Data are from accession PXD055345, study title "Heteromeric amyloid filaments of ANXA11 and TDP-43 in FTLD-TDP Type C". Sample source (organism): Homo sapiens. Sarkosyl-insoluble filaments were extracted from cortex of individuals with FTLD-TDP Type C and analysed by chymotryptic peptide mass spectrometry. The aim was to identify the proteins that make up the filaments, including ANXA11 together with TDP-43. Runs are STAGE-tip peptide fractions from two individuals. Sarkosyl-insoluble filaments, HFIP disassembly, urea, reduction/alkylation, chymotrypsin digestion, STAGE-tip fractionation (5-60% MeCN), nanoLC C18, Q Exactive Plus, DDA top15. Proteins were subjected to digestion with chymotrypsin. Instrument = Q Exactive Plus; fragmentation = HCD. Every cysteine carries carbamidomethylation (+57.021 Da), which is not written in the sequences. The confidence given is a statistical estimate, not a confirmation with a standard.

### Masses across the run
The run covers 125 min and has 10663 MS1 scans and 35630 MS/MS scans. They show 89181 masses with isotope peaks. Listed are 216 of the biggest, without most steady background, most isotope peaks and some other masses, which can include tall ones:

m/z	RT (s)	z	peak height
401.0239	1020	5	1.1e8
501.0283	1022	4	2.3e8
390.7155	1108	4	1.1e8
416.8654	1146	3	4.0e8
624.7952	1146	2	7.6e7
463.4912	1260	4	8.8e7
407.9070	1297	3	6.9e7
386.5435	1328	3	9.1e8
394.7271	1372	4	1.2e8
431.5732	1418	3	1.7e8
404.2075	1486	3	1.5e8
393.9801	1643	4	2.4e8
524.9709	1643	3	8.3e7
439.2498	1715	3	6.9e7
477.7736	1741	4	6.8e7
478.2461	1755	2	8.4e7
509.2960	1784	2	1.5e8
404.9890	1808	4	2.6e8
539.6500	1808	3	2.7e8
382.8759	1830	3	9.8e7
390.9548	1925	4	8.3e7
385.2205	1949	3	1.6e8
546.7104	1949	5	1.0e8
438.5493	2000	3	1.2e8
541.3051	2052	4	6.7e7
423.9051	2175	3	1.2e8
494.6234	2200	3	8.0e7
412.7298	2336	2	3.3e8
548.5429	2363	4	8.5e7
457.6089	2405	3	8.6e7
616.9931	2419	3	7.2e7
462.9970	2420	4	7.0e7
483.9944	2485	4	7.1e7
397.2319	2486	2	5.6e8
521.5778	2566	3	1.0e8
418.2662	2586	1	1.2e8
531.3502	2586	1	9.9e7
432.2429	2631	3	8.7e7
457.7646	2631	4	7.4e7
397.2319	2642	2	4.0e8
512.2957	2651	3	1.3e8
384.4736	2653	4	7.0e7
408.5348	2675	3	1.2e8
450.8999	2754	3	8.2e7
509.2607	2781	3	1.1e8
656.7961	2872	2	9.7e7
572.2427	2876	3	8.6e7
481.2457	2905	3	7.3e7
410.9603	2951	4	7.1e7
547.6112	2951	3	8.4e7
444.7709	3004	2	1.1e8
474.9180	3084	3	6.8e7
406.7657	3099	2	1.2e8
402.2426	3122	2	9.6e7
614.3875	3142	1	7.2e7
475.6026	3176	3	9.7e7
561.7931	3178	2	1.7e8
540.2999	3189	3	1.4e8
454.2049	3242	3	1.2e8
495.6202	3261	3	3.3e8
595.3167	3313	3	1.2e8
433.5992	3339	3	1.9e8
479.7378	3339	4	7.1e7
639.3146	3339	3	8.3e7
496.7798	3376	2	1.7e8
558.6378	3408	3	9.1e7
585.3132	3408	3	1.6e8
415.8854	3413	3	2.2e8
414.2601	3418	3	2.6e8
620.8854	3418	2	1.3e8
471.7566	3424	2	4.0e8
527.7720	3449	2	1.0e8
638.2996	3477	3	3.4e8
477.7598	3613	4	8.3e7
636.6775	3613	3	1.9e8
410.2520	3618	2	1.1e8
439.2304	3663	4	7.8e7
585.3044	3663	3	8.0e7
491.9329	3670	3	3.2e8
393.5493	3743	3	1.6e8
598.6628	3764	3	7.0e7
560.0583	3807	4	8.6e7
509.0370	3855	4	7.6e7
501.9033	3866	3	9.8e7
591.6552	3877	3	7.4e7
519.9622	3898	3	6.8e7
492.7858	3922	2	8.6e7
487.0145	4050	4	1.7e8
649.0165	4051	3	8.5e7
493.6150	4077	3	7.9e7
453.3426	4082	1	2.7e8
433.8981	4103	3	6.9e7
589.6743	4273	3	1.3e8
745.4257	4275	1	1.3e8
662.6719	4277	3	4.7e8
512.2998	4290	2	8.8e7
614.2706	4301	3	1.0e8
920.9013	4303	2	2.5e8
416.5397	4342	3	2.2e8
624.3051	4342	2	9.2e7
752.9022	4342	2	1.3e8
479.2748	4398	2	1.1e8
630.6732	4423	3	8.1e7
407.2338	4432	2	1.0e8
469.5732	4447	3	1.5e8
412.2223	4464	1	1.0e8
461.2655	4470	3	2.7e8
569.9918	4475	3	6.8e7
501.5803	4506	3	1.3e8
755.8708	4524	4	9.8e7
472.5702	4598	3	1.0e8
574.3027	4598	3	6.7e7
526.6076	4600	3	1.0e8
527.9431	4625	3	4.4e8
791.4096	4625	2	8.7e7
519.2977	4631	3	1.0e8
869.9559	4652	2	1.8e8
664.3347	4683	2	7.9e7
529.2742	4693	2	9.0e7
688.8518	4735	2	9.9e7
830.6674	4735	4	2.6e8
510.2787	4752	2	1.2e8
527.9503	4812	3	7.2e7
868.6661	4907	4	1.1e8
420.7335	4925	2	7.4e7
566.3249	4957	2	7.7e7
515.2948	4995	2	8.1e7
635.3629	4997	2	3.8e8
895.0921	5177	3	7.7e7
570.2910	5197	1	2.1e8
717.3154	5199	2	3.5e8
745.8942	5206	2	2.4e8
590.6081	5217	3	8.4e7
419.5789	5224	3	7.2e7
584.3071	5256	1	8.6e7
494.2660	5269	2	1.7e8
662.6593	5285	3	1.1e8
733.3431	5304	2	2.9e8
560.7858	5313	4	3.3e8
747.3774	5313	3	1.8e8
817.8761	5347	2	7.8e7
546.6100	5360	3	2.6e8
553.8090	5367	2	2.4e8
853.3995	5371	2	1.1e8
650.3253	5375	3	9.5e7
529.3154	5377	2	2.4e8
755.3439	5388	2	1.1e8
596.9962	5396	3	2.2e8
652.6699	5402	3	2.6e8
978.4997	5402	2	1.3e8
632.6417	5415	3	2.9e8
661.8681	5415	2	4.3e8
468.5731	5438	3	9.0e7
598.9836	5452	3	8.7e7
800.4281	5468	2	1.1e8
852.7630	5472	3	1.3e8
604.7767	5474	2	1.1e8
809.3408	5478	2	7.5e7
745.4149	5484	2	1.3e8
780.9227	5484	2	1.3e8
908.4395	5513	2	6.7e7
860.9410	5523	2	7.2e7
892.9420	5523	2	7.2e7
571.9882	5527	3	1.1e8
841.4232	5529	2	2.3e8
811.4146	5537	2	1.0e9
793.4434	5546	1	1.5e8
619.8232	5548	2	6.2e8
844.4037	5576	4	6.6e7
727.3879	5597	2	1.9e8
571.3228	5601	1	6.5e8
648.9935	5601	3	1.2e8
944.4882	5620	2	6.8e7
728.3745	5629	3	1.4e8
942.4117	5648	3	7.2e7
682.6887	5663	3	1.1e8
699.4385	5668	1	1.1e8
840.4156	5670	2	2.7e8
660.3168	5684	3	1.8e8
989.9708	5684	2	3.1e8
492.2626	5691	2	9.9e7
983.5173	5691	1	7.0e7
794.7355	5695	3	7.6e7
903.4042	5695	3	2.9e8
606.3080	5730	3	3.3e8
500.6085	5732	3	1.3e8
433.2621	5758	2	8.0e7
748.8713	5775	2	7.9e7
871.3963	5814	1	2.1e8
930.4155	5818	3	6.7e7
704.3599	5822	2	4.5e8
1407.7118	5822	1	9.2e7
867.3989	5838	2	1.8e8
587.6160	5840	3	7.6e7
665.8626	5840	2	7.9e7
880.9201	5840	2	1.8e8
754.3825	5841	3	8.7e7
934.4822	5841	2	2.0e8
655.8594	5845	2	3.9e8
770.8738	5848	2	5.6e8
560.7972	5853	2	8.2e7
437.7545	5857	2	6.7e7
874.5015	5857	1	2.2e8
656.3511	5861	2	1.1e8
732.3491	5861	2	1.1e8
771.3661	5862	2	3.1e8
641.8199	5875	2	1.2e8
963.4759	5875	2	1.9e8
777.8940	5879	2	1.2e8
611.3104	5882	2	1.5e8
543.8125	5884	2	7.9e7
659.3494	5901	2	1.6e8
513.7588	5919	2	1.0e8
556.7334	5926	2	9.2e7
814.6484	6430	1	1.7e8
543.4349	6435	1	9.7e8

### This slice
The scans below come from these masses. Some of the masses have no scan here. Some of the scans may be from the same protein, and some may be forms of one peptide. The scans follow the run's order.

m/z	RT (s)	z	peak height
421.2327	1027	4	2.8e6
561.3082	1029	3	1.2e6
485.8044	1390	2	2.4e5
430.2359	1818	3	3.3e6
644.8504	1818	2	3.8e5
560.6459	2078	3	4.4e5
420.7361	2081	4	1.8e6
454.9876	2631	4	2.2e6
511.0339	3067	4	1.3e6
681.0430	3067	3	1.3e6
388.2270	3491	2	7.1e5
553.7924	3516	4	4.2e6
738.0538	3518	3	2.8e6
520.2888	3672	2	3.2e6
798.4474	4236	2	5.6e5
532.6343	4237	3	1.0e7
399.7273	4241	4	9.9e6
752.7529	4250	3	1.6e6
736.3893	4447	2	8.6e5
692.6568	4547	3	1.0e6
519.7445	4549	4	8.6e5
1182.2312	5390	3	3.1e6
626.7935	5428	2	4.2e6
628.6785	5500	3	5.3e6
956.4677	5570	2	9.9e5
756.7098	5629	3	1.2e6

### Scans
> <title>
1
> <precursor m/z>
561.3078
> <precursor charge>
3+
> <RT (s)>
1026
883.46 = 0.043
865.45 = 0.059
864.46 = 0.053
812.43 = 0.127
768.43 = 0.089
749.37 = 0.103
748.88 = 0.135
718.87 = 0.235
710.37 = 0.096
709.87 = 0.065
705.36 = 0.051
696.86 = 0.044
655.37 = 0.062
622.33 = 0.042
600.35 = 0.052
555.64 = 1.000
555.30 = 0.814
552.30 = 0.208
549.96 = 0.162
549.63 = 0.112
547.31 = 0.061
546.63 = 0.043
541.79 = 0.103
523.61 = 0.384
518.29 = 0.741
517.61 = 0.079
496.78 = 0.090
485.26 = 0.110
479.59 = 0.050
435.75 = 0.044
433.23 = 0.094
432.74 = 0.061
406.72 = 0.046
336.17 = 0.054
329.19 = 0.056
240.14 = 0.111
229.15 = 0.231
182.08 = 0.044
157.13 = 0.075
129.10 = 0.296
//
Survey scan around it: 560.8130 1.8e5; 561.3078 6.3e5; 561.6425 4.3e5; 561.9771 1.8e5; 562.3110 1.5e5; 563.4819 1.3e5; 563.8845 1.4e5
Possible peptides:
#1 ESRKRAAAPDRTNPL | 0.90
Source protein: Heat shock 70 kDa protein 12A (HSPA12A, O43301)
Ions assigned: y2 229.15, int AAP 240.14, b5^2+ 329.19, y7^2+ 406.72, y8-H2O^2+ 433.23, b8^2+ 435.75, y14^3+ 518.29, b10^2+ 541.79, parent-H2O^3+ 555.30, parent-NH3^3+ 555.64, y5 600.35, y12^2+ 655.37, b13-NH3^2+ 718.87, y7 812.43, y8-H2O 865.45, y8 883.46

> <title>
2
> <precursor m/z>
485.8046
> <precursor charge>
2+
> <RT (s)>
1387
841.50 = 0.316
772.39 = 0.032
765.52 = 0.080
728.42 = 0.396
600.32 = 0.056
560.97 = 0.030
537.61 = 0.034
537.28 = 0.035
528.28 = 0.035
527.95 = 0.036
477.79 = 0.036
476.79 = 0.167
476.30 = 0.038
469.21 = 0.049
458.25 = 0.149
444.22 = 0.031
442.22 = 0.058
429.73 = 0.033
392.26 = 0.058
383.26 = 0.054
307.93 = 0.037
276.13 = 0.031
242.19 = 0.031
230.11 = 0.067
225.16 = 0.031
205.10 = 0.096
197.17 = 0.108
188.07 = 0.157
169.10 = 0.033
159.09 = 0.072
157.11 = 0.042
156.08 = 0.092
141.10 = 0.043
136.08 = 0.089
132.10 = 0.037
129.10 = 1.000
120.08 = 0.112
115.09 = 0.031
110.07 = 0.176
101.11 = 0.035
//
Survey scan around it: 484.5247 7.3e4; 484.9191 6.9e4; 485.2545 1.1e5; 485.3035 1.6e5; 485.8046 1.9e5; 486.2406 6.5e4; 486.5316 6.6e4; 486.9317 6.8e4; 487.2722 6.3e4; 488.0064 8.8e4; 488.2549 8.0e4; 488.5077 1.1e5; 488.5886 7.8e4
Possible peptides:
#1 KIKRPAAW at M+1 | 0.99
Source protein: Heat shock 70 kDa protein 12A (HSPA12A, O43301)
Ions assigned: a1 101.11, imm. W 159.09, y1 205.10, b2-NH3 225.16, b2 242.19, y2 276.13, b7^2+ 383.26, y4 444.22, parent-H2O^2+ 476.30, parent-NH3^2+ 476.79, y5 600.32, y6 728.42, b7 765.52, y7 841.50

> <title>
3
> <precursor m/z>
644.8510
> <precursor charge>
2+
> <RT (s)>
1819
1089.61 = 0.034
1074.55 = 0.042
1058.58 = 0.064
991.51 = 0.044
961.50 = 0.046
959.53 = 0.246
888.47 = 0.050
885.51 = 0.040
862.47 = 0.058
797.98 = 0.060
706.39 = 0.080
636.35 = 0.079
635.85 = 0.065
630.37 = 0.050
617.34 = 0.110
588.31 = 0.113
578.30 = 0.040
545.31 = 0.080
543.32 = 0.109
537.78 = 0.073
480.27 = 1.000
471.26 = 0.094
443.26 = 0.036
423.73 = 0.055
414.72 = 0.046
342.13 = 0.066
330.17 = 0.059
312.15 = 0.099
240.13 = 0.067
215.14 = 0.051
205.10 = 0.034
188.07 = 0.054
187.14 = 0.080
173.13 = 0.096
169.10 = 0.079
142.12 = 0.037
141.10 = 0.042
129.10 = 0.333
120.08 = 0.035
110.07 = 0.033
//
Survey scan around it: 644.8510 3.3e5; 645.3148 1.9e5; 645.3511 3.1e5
Possible peptides:
#1 ITDPGVKKCGTL | 0.99
Source protein: Heat shock 70 kDa protein 12A (HSPA12A, O43301)
Ions assigned: a2 187.14, b2 215.14, b3-H2O 312.15, b3 330.17, y9-H2O^2+ 471.26, y9^2+ 480.27, y10^2+ 537.78, y5 578.30, y11^2+ 588.31, parent-H2O^2+ 635.85, parent-H2O^2+ isotope 636.35, y6 706.39, y8 862.47, y9 959.53

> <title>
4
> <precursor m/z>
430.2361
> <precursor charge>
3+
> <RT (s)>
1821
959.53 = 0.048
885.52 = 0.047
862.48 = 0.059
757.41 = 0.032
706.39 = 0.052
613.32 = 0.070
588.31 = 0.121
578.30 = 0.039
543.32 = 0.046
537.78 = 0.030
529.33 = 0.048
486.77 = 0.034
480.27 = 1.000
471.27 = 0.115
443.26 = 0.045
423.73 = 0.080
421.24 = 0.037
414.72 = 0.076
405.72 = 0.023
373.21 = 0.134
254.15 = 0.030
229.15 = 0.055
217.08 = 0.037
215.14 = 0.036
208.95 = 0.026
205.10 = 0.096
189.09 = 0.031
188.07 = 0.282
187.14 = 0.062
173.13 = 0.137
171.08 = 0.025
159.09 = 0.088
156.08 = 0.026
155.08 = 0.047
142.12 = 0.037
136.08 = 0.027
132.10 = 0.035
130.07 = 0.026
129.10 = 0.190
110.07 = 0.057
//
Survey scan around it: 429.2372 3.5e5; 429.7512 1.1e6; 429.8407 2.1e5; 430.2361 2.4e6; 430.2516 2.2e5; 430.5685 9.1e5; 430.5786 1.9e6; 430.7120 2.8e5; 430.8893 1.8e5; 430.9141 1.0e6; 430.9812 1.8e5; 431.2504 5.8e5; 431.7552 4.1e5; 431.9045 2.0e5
The same neutral mass as scan 3, in a different charge state and at about the same time. The peaks in common include scan 3's b2, y5, y6, y8, y9, y9^2+, y10^2+ and y11^2+.
Possible peptides:
#1 ITDPGVKKCGTL | 0.99
Source protein: Heat shock 70 kDa protein 12A (HSPA12A, O43301)
Ions assigned: y1 132.10, int PG 155.08, a2 187.14, int TD-CO 189.09, b2 215.14, int TD 217.08, int PGV 254.15, y9-H2O^2+ 471.27, y9^2+ 480.27, y10^2+ 537.78, y5 578.30, y11^2+ 588.31, y6 706.39, y8 862.48, y9 959.53

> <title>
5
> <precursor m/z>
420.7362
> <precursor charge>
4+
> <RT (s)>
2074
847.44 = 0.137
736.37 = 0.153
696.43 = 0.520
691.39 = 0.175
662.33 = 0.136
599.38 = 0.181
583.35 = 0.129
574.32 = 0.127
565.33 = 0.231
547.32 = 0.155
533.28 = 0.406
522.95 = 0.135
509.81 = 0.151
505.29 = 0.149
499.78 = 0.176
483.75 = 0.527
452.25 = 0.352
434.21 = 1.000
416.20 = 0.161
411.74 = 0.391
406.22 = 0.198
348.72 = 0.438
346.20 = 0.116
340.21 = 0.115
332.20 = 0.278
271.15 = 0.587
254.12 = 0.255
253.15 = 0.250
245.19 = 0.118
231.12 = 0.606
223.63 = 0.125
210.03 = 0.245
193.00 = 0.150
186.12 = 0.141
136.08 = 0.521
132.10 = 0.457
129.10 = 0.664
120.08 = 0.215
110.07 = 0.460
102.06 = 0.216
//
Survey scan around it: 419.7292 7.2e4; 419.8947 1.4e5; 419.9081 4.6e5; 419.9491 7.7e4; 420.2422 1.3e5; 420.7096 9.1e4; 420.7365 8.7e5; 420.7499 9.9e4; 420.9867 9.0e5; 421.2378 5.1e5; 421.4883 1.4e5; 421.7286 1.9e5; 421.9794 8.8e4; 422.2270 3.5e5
Possible peptides:
#1 NRYVEGKHPPEKLL | 0.99
Source protein: Heat shock 70 kDa protein 12A (HSPA12A, O43301)
Ions assigned: imm. E 102.06, imm. H 110.07, y1 132.10, imm. Y 136.08, int GK 186.12, y2 245.19, b2-NH3 254.12, b2 271.15, y9^3+ 340.21, y6^2+ 348.72, a3 406.22, b3-H2O 416.20, b3 434.21, int PPEK 452.25, b8-H2O^2+ 483.75, a4 505.29, y9^2+ 509.81, b4 533.28, y10-H2O^2+ 565.33, y10^2+ 574.32, y5 599.38, b5 662.33, y6 696.43, b7 847.44

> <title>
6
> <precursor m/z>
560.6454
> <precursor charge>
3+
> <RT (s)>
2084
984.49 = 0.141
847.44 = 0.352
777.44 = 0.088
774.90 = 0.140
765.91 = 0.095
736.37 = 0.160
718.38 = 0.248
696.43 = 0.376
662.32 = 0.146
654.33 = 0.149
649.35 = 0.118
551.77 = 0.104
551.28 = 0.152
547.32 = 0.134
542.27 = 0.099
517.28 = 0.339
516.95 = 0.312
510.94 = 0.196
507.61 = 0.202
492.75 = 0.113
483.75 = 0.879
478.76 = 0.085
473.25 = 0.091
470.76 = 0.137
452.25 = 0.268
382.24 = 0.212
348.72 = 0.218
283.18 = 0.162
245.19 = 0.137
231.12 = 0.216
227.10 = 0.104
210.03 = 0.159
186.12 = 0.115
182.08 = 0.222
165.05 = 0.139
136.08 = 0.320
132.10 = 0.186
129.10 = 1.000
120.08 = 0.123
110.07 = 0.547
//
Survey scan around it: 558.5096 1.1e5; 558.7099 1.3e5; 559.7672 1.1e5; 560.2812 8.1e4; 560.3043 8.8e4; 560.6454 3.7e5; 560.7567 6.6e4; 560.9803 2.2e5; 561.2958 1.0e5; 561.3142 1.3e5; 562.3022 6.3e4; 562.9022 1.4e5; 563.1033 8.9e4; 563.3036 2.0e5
The same neutral mass as scan 5, at another charge and at about the same time. The peaks in common include scan 5's b5, b7, y1, y2, y6 and y6^2+.
Possible peptides:
#1 NRYVEGKHPPEKLL | 0.90
Source protein: Heat shock 70 kDa protein 12A (HSPA12A, O43301)
Ions assigned: imm. H 110.07, y1 132.10, imm. Y 136.08, int GK 186.12, int PE 227.10, y2 245.19, y6^2+ 348.72, int PPEK 452.25, b8-H2O^2+ 483.75, b8^2+ 492.75, b11^2+ 654.33, b5 662.32, y6 696.43, b12^2+ 718.38, b13-H2O^2+ 765.91, b13^2+ 774.90, b7 847.44, b8 984.49

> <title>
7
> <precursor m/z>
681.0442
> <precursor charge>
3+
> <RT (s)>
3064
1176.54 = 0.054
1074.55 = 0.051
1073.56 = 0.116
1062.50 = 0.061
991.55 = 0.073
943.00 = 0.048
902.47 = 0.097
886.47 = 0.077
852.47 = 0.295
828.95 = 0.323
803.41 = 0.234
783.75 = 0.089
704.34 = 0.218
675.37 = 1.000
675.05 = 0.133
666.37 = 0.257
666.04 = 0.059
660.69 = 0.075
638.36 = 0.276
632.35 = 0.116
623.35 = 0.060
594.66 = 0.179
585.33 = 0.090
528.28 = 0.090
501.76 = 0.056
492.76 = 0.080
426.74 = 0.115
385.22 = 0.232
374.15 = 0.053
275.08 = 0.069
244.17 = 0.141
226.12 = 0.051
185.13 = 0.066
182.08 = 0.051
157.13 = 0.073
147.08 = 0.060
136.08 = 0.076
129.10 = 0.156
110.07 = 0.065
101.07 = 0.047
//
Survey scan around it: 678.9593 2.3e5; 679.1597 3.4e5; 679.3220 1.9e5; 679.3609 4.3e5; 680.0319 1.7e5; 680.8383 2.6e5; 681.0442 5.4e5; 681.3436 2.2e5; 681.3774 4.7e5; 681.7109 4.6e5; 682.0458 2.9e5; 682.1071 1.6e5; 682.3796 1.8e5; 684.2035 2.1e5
Possible peptides:
#1 RLDLTGTSGTAVPARREIQ | 0.90
Source protein: Heat shock 70 kDa protein 12A (HSPA12A, O43301)
Ions assigned: imm. Q 101.07, y1 147.08, b3 385.22, y7-NH3^2+ 426.74, b10-H2O^2+ 492.76, b10^2+ 501.76, y4-NH3 528.28, b6-H2O 638.36, parent-NH3^3+ 675.37, y16^2+ 828.95, y7-NH3 852.47, y17^2+ 886.47, y18^2+ 943.00, b11 1073.56

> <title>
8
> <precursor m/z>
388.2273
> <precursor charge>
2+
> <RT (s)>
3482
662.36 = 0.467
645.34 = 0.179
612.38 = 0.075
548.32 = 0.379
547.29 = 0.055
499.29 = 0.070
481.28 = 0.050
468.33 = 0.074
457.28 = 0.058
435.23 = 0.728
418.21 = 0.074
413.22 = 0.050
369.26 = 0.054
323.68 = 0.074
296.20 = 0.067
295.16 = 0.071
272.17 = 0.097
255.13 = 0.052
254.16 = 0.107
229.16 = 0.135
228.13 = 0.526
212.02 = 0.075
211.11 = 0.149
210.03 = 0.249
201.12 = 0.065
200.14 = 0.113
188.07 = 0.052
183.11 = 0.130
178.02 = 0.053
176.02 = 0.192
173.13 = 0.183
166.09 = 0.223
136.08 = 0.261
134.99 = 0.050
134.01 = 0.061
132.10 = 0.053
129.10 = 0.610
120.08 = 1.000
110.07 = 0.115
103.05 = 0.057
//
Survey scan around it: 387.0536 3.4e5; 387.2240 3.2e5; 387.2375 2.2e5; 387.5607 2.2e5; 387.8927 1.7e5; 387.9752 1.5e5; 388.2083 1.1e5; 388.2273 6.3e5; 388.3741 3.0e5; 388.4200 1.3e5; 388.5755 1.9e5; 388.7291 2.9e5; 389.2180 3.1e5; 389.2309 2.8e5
Possible peptides:
#1 GGLLM[+15.9949]RL | 0.40
Source protein: DNA-directed RNA polymerases I, II, and III subunit RPABC3 (POLR2H, P52434), if the peptide is right
Ions assigned: y1 132.10, a3 200.14, b3 228.13, y3-NH3 418.21, y3 435.23, y4 548.32

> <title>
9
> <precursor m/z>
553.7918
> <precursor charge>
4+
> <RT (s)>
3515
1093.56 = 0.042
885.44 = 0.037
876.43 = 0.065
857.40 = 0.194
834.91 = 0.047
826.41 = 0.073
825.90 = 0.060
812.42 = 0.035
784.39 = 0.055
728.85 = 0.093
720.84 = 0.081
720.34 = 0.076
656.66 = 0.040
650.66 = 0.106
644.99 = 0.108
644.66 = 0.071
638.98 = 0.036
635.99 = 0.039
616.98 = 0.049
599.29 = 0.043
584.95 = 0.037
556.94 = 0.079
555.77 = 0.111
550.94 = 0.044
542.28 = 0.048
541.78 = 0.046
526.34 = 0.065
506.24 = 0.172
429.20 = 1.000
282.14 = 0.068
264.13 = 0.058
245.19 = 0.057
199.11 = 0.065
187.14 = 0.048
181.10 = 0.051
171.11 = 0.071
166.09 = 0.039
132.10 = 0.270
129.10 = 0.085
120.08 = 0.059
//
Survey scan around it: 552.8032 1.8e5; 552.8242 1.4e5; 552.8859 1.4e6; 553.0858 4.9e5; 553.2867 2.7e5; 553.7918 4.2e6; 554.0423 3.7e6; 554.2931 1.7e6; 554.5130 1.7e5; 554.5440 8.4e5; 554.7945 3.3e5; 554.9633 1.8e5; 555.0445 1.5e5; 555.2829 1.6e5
Possible peptides:
#1 RRWEGGDPGVSNQKTPTTIL | 0.90
Source protein: Heat shock 70 kDa protein 12A (HSPA12A, O43301)
Ions assigned: y1 132.10, int TP-CO 171.11, int TP-H2O 181.10, int TP 199.11, y2 245.19, b7^2+ 429.20, b9^2+ 506.24, b10^2+ 555.77, b15^3+ 556.94, b11^2+ 599.29, b18^3+ 656.66, b13^2+ 720.34, b13^2+ isotope 720.84, b14^2+ 784.39, b15-H2O^2+ 825.90, b15-NH3^2+ 826.41, b15^2+ 834.91, b7 857.40

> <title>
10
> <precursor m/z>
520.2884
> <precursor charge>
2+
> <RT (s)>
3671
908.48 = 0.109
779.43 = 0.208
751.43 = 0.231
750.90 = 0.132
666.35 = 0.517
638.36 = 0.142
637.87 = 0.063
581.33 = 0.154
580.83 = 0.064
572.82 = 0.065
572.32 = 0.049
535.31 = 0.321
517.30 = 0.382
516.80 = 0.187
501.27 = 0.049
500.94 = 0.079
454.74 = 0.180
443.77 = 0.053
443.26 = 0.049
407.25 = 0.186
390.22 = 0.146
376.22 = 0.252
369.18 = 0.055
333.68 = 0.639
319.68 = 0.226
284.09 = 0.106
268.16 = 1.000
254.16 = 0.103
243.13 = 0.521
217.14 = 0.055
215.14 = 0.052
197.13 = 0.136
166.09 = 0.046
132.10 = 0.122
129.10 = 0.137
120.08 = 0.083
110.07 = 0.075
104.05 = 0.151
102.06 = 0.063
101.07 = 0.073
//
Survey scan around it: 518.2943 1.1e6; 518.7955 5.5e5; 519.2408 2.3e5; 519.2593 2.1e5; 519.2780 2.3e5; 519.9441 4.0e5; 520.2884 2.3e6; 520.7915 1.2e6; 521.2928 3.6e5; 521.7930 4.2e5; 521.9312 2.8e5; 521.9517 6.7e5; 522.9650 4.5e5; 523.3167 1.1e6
Possible peptides:
#1 RLHQMIEL | 0.99
Source protein: Heat shock 70 kDa protein 12A (HSPA12A, O43301)
Ions assigned: imm. Q 101.07, imm. E 102.06, imm. M 104.05, imm. H 110.07, y1 132.10, y2-H2O 243.13, b4^2+ 268.16, b5^2+ 333.68, b6^2+ 390.22, b3 407.25, b7^2+ 454.74, b4-H2O 517.30, b4 535.31, a5 638.36, b5 666.35, a6 751.43, b6 779.43, b7 908.48

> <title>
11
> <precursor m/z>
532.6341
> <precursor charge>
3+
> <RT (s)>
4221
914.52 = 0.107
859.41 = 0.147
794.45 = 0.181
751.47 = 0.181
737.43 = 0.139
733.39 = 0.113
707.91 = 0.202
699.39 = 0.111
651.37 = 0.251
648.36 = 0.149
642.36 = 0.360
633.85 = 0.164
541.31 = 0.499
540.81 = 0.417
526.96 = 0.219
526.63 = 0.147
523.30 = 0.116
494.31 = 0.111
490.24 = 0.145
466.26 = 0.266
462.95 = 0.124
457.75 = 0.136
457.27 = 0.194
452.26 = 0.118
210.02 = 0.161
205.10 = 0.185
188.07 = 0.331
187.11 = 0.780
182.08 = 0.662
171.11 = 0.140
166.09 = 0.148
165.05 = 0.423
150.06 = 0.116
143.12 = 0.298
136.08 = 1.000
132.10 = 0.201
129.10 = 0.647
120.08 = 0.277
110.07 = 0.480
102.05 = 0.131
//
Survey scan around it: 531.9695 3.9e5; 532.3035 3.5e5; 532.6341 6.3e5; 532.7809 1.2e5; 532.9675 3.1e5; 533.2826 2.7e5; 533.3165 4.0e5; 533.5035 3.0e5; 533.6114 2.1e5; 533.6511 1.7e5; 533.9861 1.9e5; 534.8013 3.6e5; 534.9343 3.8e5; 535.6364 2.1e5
Possible peptides:
#1 QIRLPEGHLKELY | 0.90
Source protein: Heat shock 70 kDa protein 12A (HSPA12A, O43301)
Ions assigned: imm. E 102.05, imm. H 110.07, imm. Y 136.08, y1 182.08, b8-NH3^2+ 457.75, b8^2+ 466.26, b4-NH3 494.31, parent-H2O^3+ 526.63, parent-NH3^3+ 526.96, b11-H2O^2+ 642.36, y5-NH3 648.36, b11^2+ 651.37, b12-NH3^2+ 699.39, b12^2+ 707.91, b6 737.43, b7 794.45

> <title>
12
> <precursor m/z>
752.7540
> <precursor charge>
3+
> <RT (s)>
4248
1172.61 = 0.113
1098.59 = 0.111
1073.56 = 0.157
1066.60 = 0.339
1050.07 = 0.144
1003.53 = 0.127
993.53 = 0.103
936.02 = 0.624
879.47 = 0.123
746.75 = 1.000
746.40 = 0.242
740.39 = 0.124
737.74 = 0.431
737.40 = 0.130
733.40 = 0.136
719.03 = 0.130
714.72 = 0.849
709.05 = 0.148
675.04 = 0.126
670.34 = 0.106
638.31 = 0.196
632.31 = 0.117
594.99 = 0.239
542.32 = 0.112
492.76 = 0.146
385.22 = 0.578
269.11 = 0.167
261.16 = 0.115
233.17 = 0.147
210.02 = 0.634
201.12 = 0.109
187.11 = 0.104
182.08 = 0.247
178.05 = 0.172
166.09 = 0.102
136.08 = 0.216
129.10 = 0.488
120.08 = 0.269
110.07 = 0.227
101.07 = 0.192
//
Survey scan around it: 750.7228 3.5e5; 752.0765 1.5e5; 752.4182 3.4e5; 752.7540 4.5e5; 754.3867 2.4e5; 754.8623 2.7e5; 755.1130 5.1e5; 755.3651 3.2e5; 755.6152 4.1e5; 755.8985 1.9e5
Possible peptides:
#1 RLDLTGTSGTAVPARREIQTL at M+1 | 0.90
Source protein: Heat shock 70 kDa protein 12A (HSPA12A, O43301)
Ions assigned: imm. Q 101.07, b3 385.22, b10-H2O^2+ 492.76, y9^2+ 542.32, b7-NH3 740.39, parent-H2O^3+ 746.40, parent-NH3^3+ 746.75, y17^2+ 879.47, y18^2+ 936.02, y19^2+ 993.53, b19-NH3^2+ 1003.53, y20^2+ 1050.07, y9-NH3 1066.60, b11 1073.56, b12 1172.61

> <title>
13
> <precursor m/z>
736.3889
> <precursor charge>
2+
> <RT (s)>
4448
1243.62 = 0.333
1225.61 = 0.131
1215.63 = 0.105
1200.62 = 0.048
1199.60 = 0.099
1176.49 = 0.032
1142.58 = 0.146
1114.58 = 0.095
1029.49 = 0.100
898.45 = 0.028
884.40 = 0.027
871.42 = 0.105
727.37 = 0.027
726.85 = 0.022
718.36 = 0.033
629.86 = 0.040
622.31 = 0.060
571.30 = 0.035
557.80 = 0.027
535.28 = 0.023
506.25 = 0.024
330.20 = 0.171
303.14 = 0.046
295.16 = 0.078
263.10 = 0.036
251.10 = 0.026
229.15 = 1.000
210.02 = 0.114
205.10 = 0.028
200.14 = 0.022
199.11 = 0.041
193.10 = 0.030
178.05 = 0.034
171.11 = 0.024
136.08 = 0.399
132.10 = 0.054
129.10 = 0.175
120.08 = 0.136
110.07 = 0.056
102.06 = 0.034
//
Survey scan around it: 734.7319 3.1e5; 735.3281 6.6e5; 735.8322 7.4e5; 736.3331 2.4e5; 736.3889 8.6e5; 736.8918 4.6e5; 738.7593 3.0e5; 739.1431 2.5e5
Possible peptides:
#1 SSPARSLGDTGITPL | 0.90
Source protein: Heat shock 70 kDa protein 12A (HSPA12A, O43301)
Ions assigned: y1 132.10, int LG 171.11, int TP 199.11, y2 229.15, y3 330.20, b11-H2O^2+ 506.25, b13^2+ 622.31, b9 871.42, b11 1029.49, a12 1114.58, b12 1142.58, a13 1215.63, b13-H2O 1225.61, b13 1243.62

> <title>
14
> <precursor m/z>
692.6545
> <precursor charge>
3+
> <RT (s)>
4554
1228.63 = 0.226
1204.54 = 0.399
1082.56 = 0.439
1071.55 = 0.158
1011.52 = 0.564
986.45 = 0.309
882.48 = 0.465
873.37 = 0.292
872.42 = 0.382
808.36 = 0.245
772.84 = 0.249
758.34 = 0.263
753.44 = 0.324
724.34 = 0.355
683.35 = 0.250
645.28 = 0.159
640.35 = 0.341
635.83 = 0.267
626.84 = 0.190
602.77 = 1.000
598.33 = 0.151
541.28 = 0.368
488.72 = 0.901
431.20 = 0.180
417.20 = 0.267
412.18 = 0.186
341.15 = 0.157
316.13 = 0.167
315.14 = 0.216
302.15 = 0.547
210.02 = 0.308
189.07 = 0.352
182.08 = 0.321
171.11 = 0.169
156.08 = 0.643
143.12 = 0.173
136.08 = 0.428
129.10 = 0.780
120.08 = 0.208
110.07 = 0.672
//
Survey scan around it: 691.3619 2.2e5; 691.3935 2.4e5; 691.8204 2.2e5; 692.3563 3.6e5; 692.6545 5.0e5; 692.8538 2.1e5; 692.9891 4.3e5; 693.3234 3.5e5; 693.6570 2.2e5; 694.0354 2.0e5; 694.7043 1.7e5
Possible peptides:
#1 AARDFYHDLDPNEAKQW | 0.90
Source protein: Heat shock 70 kDa protein 12A (HSPA12A, O43301)
Ions assigned: imm. H 110.07, imm. F 120.08, imm. Y 136.08, y2-H2O 315.14, y2-NH3 316.13, int PNE 341.15, int PNEA 412.18, b7^2+ 431.20, b8^2+ 488.72, b10^2+ 602.77, b6 724.34, y12^2+ 758.34, b13^2+ 772.84, b14^2+ 808.36, y7 872.42, b10 1204.54

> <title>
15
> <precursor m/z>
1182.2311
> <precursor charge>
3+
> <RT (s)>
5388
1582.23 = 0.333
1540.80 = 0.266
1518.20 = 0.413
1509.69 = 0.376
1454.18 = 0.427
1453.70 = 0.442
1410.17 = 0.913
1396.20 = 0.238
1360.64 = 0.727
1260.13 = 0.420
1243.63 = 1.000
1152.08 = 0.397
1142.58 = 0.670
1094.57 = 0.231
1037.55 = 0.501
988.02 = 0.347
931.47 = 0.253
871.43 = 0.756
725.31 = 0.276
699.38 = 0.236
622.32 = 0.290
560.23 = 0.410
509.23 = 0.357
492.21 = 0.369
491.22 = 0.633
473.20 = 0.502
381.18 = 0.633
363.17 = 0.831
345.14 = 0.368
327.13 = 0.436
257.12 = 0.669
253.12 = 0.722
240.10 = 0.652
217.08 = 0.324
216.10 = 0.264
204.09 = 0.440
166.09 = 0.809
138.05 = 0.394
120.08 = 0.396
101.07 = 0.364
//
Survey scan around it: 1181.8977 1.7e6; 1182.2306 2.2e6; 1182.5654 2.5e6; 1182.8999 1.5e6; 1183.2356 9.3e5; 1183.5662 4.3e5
Possible peptides:
#1 SSPARSLGDTGITPLSPSHIVNDTDSNVSEQQSF at M+1 | 0.99
Source protein: Heat shock 70 kDa protein 12A (HSPA12A, O43301)
Ions assigned: imm. Q 101.07, imm. F 120.08, y1 166.09, int QS 216.10, int DT 217.08, y2 253.12, int QQ 257.12, int SEQ-H2O 327.13, int SEQ 345.14, y3-H2O 363.17, y3 381.18, int SEQQ 473.20, y4-H2O 491.22, y4-NH3 492.21, y4 509.23, b13^2+ 622.32, b7 699.38, y6 725.31, b9 871.43, b19^2+ 931.47, b20^2+ 988.02, b21^2+ 1037.55, b22^2+ 1094.57, b12 1142.58, b23^2+ 1152.08, b13 1243.63, b25^2+ 1260.13, b27^2+ 1360.64, b28^2+ 1410.17, b29^2+ 1453.70, b16 1540.80, b31^2+ 1582.23

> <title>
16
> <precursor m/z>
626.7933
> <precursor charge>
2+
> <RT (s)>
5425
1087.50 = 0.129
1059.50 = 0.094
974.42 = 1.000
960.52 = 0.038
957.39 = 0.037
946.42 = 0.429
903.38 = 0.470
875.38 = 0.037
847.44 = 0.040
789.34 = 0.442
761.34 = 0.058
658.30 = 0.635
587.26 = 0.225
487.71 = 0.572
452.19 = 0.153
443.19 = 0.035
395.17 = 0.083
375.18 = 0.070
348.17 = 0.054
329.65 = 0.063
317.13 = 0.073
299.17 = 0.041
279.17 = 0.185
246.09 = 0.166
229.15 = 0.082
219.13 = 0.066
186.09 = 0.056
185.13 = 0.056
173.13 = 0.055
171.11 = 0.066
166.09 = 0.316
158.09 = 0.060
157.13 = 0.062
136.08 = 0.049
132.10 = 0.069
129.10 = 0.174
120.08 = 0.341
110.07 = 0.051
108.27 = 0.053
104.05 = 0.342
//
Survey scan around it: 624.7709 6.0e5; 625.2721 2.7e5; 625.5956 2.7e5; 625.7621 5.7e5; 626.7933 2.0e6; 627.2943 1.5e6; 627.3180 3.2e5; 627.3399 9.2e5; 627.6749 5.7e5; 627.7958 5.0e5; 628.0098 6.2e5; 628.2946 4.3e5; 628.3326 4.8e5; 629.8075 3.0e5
Possible peptides:
#1 RMSPDAMNALF | 0.99
Source protein: Heat shock 70 kDa protein 12A (HSPA12A, O43301)
Ions assigned: imm. M 104.05, imm. F 120.08, int AL-CO 157.13, int NA-CO 158.09, y1 166.09, int AL 185.13, int NA 186.09, int MN 246.09, y2 279.17, int NAL 299.17, int AMN 317.13, b6^2+ 329.65, b3 375.18, b7^2+ 395.17, b8-H2O^2+ 443.19, b8^2+ 452.19, b9^2+ 487.71, b5 587.26, b6 658.30, a7 761.34, b7 789.34, a8 875.38, b8 903.38, a9 946.42, b9-NH3 957.39, b9 974.42, a10 1059.50, b10 1087.50

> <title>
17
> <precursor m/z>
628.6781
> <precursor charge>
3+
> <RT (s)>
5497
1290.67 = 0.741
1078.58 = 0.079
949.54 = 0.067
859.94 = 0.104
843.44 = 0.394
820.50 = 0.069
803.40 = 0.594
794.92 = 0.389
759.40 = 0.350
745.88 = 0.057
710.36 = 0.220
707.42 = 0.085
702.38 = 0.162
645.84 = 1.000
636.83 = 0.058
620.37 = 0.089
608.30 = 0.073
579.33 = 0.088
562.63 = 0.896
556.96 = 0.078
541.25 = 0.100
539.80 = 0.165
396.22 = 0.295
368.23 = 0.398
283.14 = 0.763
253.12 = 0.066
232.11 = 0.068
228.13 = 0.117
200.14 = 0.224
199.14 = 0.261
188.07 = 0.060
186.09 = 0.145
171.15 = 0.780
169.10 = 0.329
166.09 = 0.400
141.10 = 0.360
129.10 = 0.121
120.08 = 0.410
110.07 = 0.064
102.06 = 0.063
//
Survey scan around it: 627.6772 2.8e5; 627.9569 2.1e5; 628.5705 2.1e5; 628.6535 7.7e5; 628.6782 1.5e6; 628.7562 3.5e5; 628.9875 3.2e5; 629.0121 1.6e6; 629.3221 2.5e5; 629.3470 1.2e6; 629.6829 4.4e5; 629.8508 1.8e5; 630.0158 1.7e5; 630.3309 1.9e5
Possible peptides:
#1 VVPANIPDEELKRVASF | 0.99
Source protein: Phosphatidylinositol-3,5-bisphosphate 3-phosphatase MTMR2 (MTMR2, Q13614)
Ions assigned: imm. E 102.06, imm. F 120.08, int PA-CO 141.10, y1 166.09, int PA 169.10, a2 171.15, int AN 186.09, b2 199.14, int NI-CO 200.14, int NI 228.13, y2 253.12, int PAN 283.14, int PANI 396.22, y9^2+ 539.80, y15^3+ 562.63, y5 579.33, int PANIPD 608.30, y11-H2O^2+ 636.83, y11^2+ 645.84, y12^2+ 702.38, y6 707.42, y13^2+ 759.40, y14^2+ 794.92, y7 820.50, y15^2+ 843.44, y8 949.54, y9 1078.58, y11 1290.67

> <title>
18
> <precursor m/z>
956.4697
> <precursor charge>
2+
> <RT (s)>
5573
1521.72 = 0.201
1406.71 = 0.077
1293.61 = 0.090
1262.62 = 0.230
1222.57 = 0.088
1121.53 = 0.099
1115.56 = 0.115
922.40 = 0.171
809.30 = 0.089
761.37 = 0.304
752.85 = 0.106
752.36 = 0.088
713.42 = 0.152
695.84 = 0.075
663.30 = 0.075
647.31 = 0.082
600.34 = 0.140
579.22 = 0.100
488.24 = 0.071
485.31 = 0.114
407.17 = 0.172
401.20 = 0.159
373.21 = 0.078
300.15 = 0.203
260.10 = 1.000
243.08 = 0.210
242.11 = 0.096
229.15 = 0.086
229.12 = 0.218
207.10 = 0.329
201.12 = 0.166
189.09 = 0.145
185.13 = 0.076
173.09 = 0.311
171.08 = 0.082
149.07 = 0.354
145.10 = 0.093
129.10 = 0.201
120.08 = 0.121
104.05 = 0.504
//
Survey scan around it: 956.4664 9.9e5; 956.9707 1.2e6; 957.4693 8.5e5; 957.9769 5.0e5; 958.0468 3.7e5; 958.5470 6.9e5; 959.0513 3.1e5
Possible peptides:
#1 MQFGDTEIKATAIDIATS | 0.99
Source protein: Heat shock 70 kDa protein 12A (HSPA12A, O43301)
Ions assigned: imm. M 104.05, imm. F 120.08, int AT-CO 145.10, int AT 173.09, int AI 185.13, y2-H2O 189.09, int ID-CO 201.12, y2 207.10, int ID 229.12, b2-NH3 243.08, b2 260.10, int AID 300.15, y4-H2O 373.21, int TAID 401.20, b3 407.17, y5-H2O 488.24, b5 579.22, b12^2+ 647.31, b14-H2O^2+ 752.36, b14-NH3^2+ 752.85, b14^2+ 761.37, b8 922.40, b10 1121.53, b11 1222.57, b12 1293.61, b13 1406.71, b14 1521.72

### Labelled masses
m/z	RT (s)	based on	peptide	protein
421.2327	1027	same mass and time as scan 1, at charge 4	ESRKRAAAPDRTNPL	HSPA12A
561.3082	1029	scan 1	ESRKRAAAPDRTNPL	HSPA12A
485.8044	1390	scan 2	KIKRPAAW at M+1	HSPA12A
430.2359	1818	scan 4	ITDPGVKKCGTL	HSPA12A
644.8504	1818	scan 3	ITDPGVKKCGTL	HSPA12A
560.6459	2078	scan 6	NRYVEGKHPPEKLL	HSPA12A
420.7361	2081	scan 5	NRYVEGKHPPEKLL	HSPA12A
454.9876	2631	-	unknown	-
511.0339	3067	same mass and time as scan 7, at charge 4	RLDLTGTSGTAVPARREIQ	HSPA12A
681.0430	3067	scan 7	RLDLTGTSGTAVPARREIQ	HSPA12A
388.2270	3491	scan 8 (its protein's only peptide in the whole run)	GGLLM[+15.9949]RL (only a guess)	POLR2H, if the peptide is right (rests on one peptide)
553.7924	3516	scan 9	RRWEGGDPGVSNQKTPTTIL	HSPA12A
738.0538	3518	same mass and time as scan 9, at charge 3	RRWEGGDPGVSNQKTPTTIL	HSPA12A
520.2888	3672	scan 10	RLHQMIEL	HSPA12A
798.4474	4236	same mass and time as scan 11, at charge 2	QIRLPEGHLKELY	HSPA12A
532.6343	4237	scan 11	QIRLPEGHLKELY	HSPA12A
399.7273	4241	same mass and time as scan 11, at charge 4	QIRLPEGHLKELY	HSPA12A
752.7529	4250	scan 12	RLDLTGTSGTAVPARREIQTL at M+1	HSPA12A
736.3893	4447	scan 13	SSPARSLGDTGITPL	HSPA12A
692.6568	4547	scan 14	AARDFYHDLDPNEAKQW	HSPA12A
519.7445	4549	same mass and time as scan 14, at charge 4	AARDFYHDLDPNEAKQW	HSPA12A
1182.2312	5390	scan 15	SSPARSLGDTGITPLSPSHIVNDTDSNVSEQQSF at M+1	HSPA12A
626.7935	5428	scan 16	RMSPDAMNALF	HSPA12A
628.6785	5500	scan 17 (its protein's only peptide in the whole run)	VVPANIPDEELKRVASF	MTMR2 (rests on one peptide)
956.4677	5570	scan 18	MQFGDTEIKATAIDIATS	HSPA12A
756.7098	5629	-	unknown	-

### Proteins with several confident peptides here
- Scans 1, 2, 3, 4, 5, 6, 7, 9, 10, 11, 12, 13, 14, 15, 16 and 18: 14 peptides of Heat shock 70 kDa protein 12A (HSPA12A, O43301). These scans cover residues 22-55, 85-104, 117-133, 250-257, 327-339, 372-379, 387-401, 442-452, 543-556 and 613-663 of its 675 residues.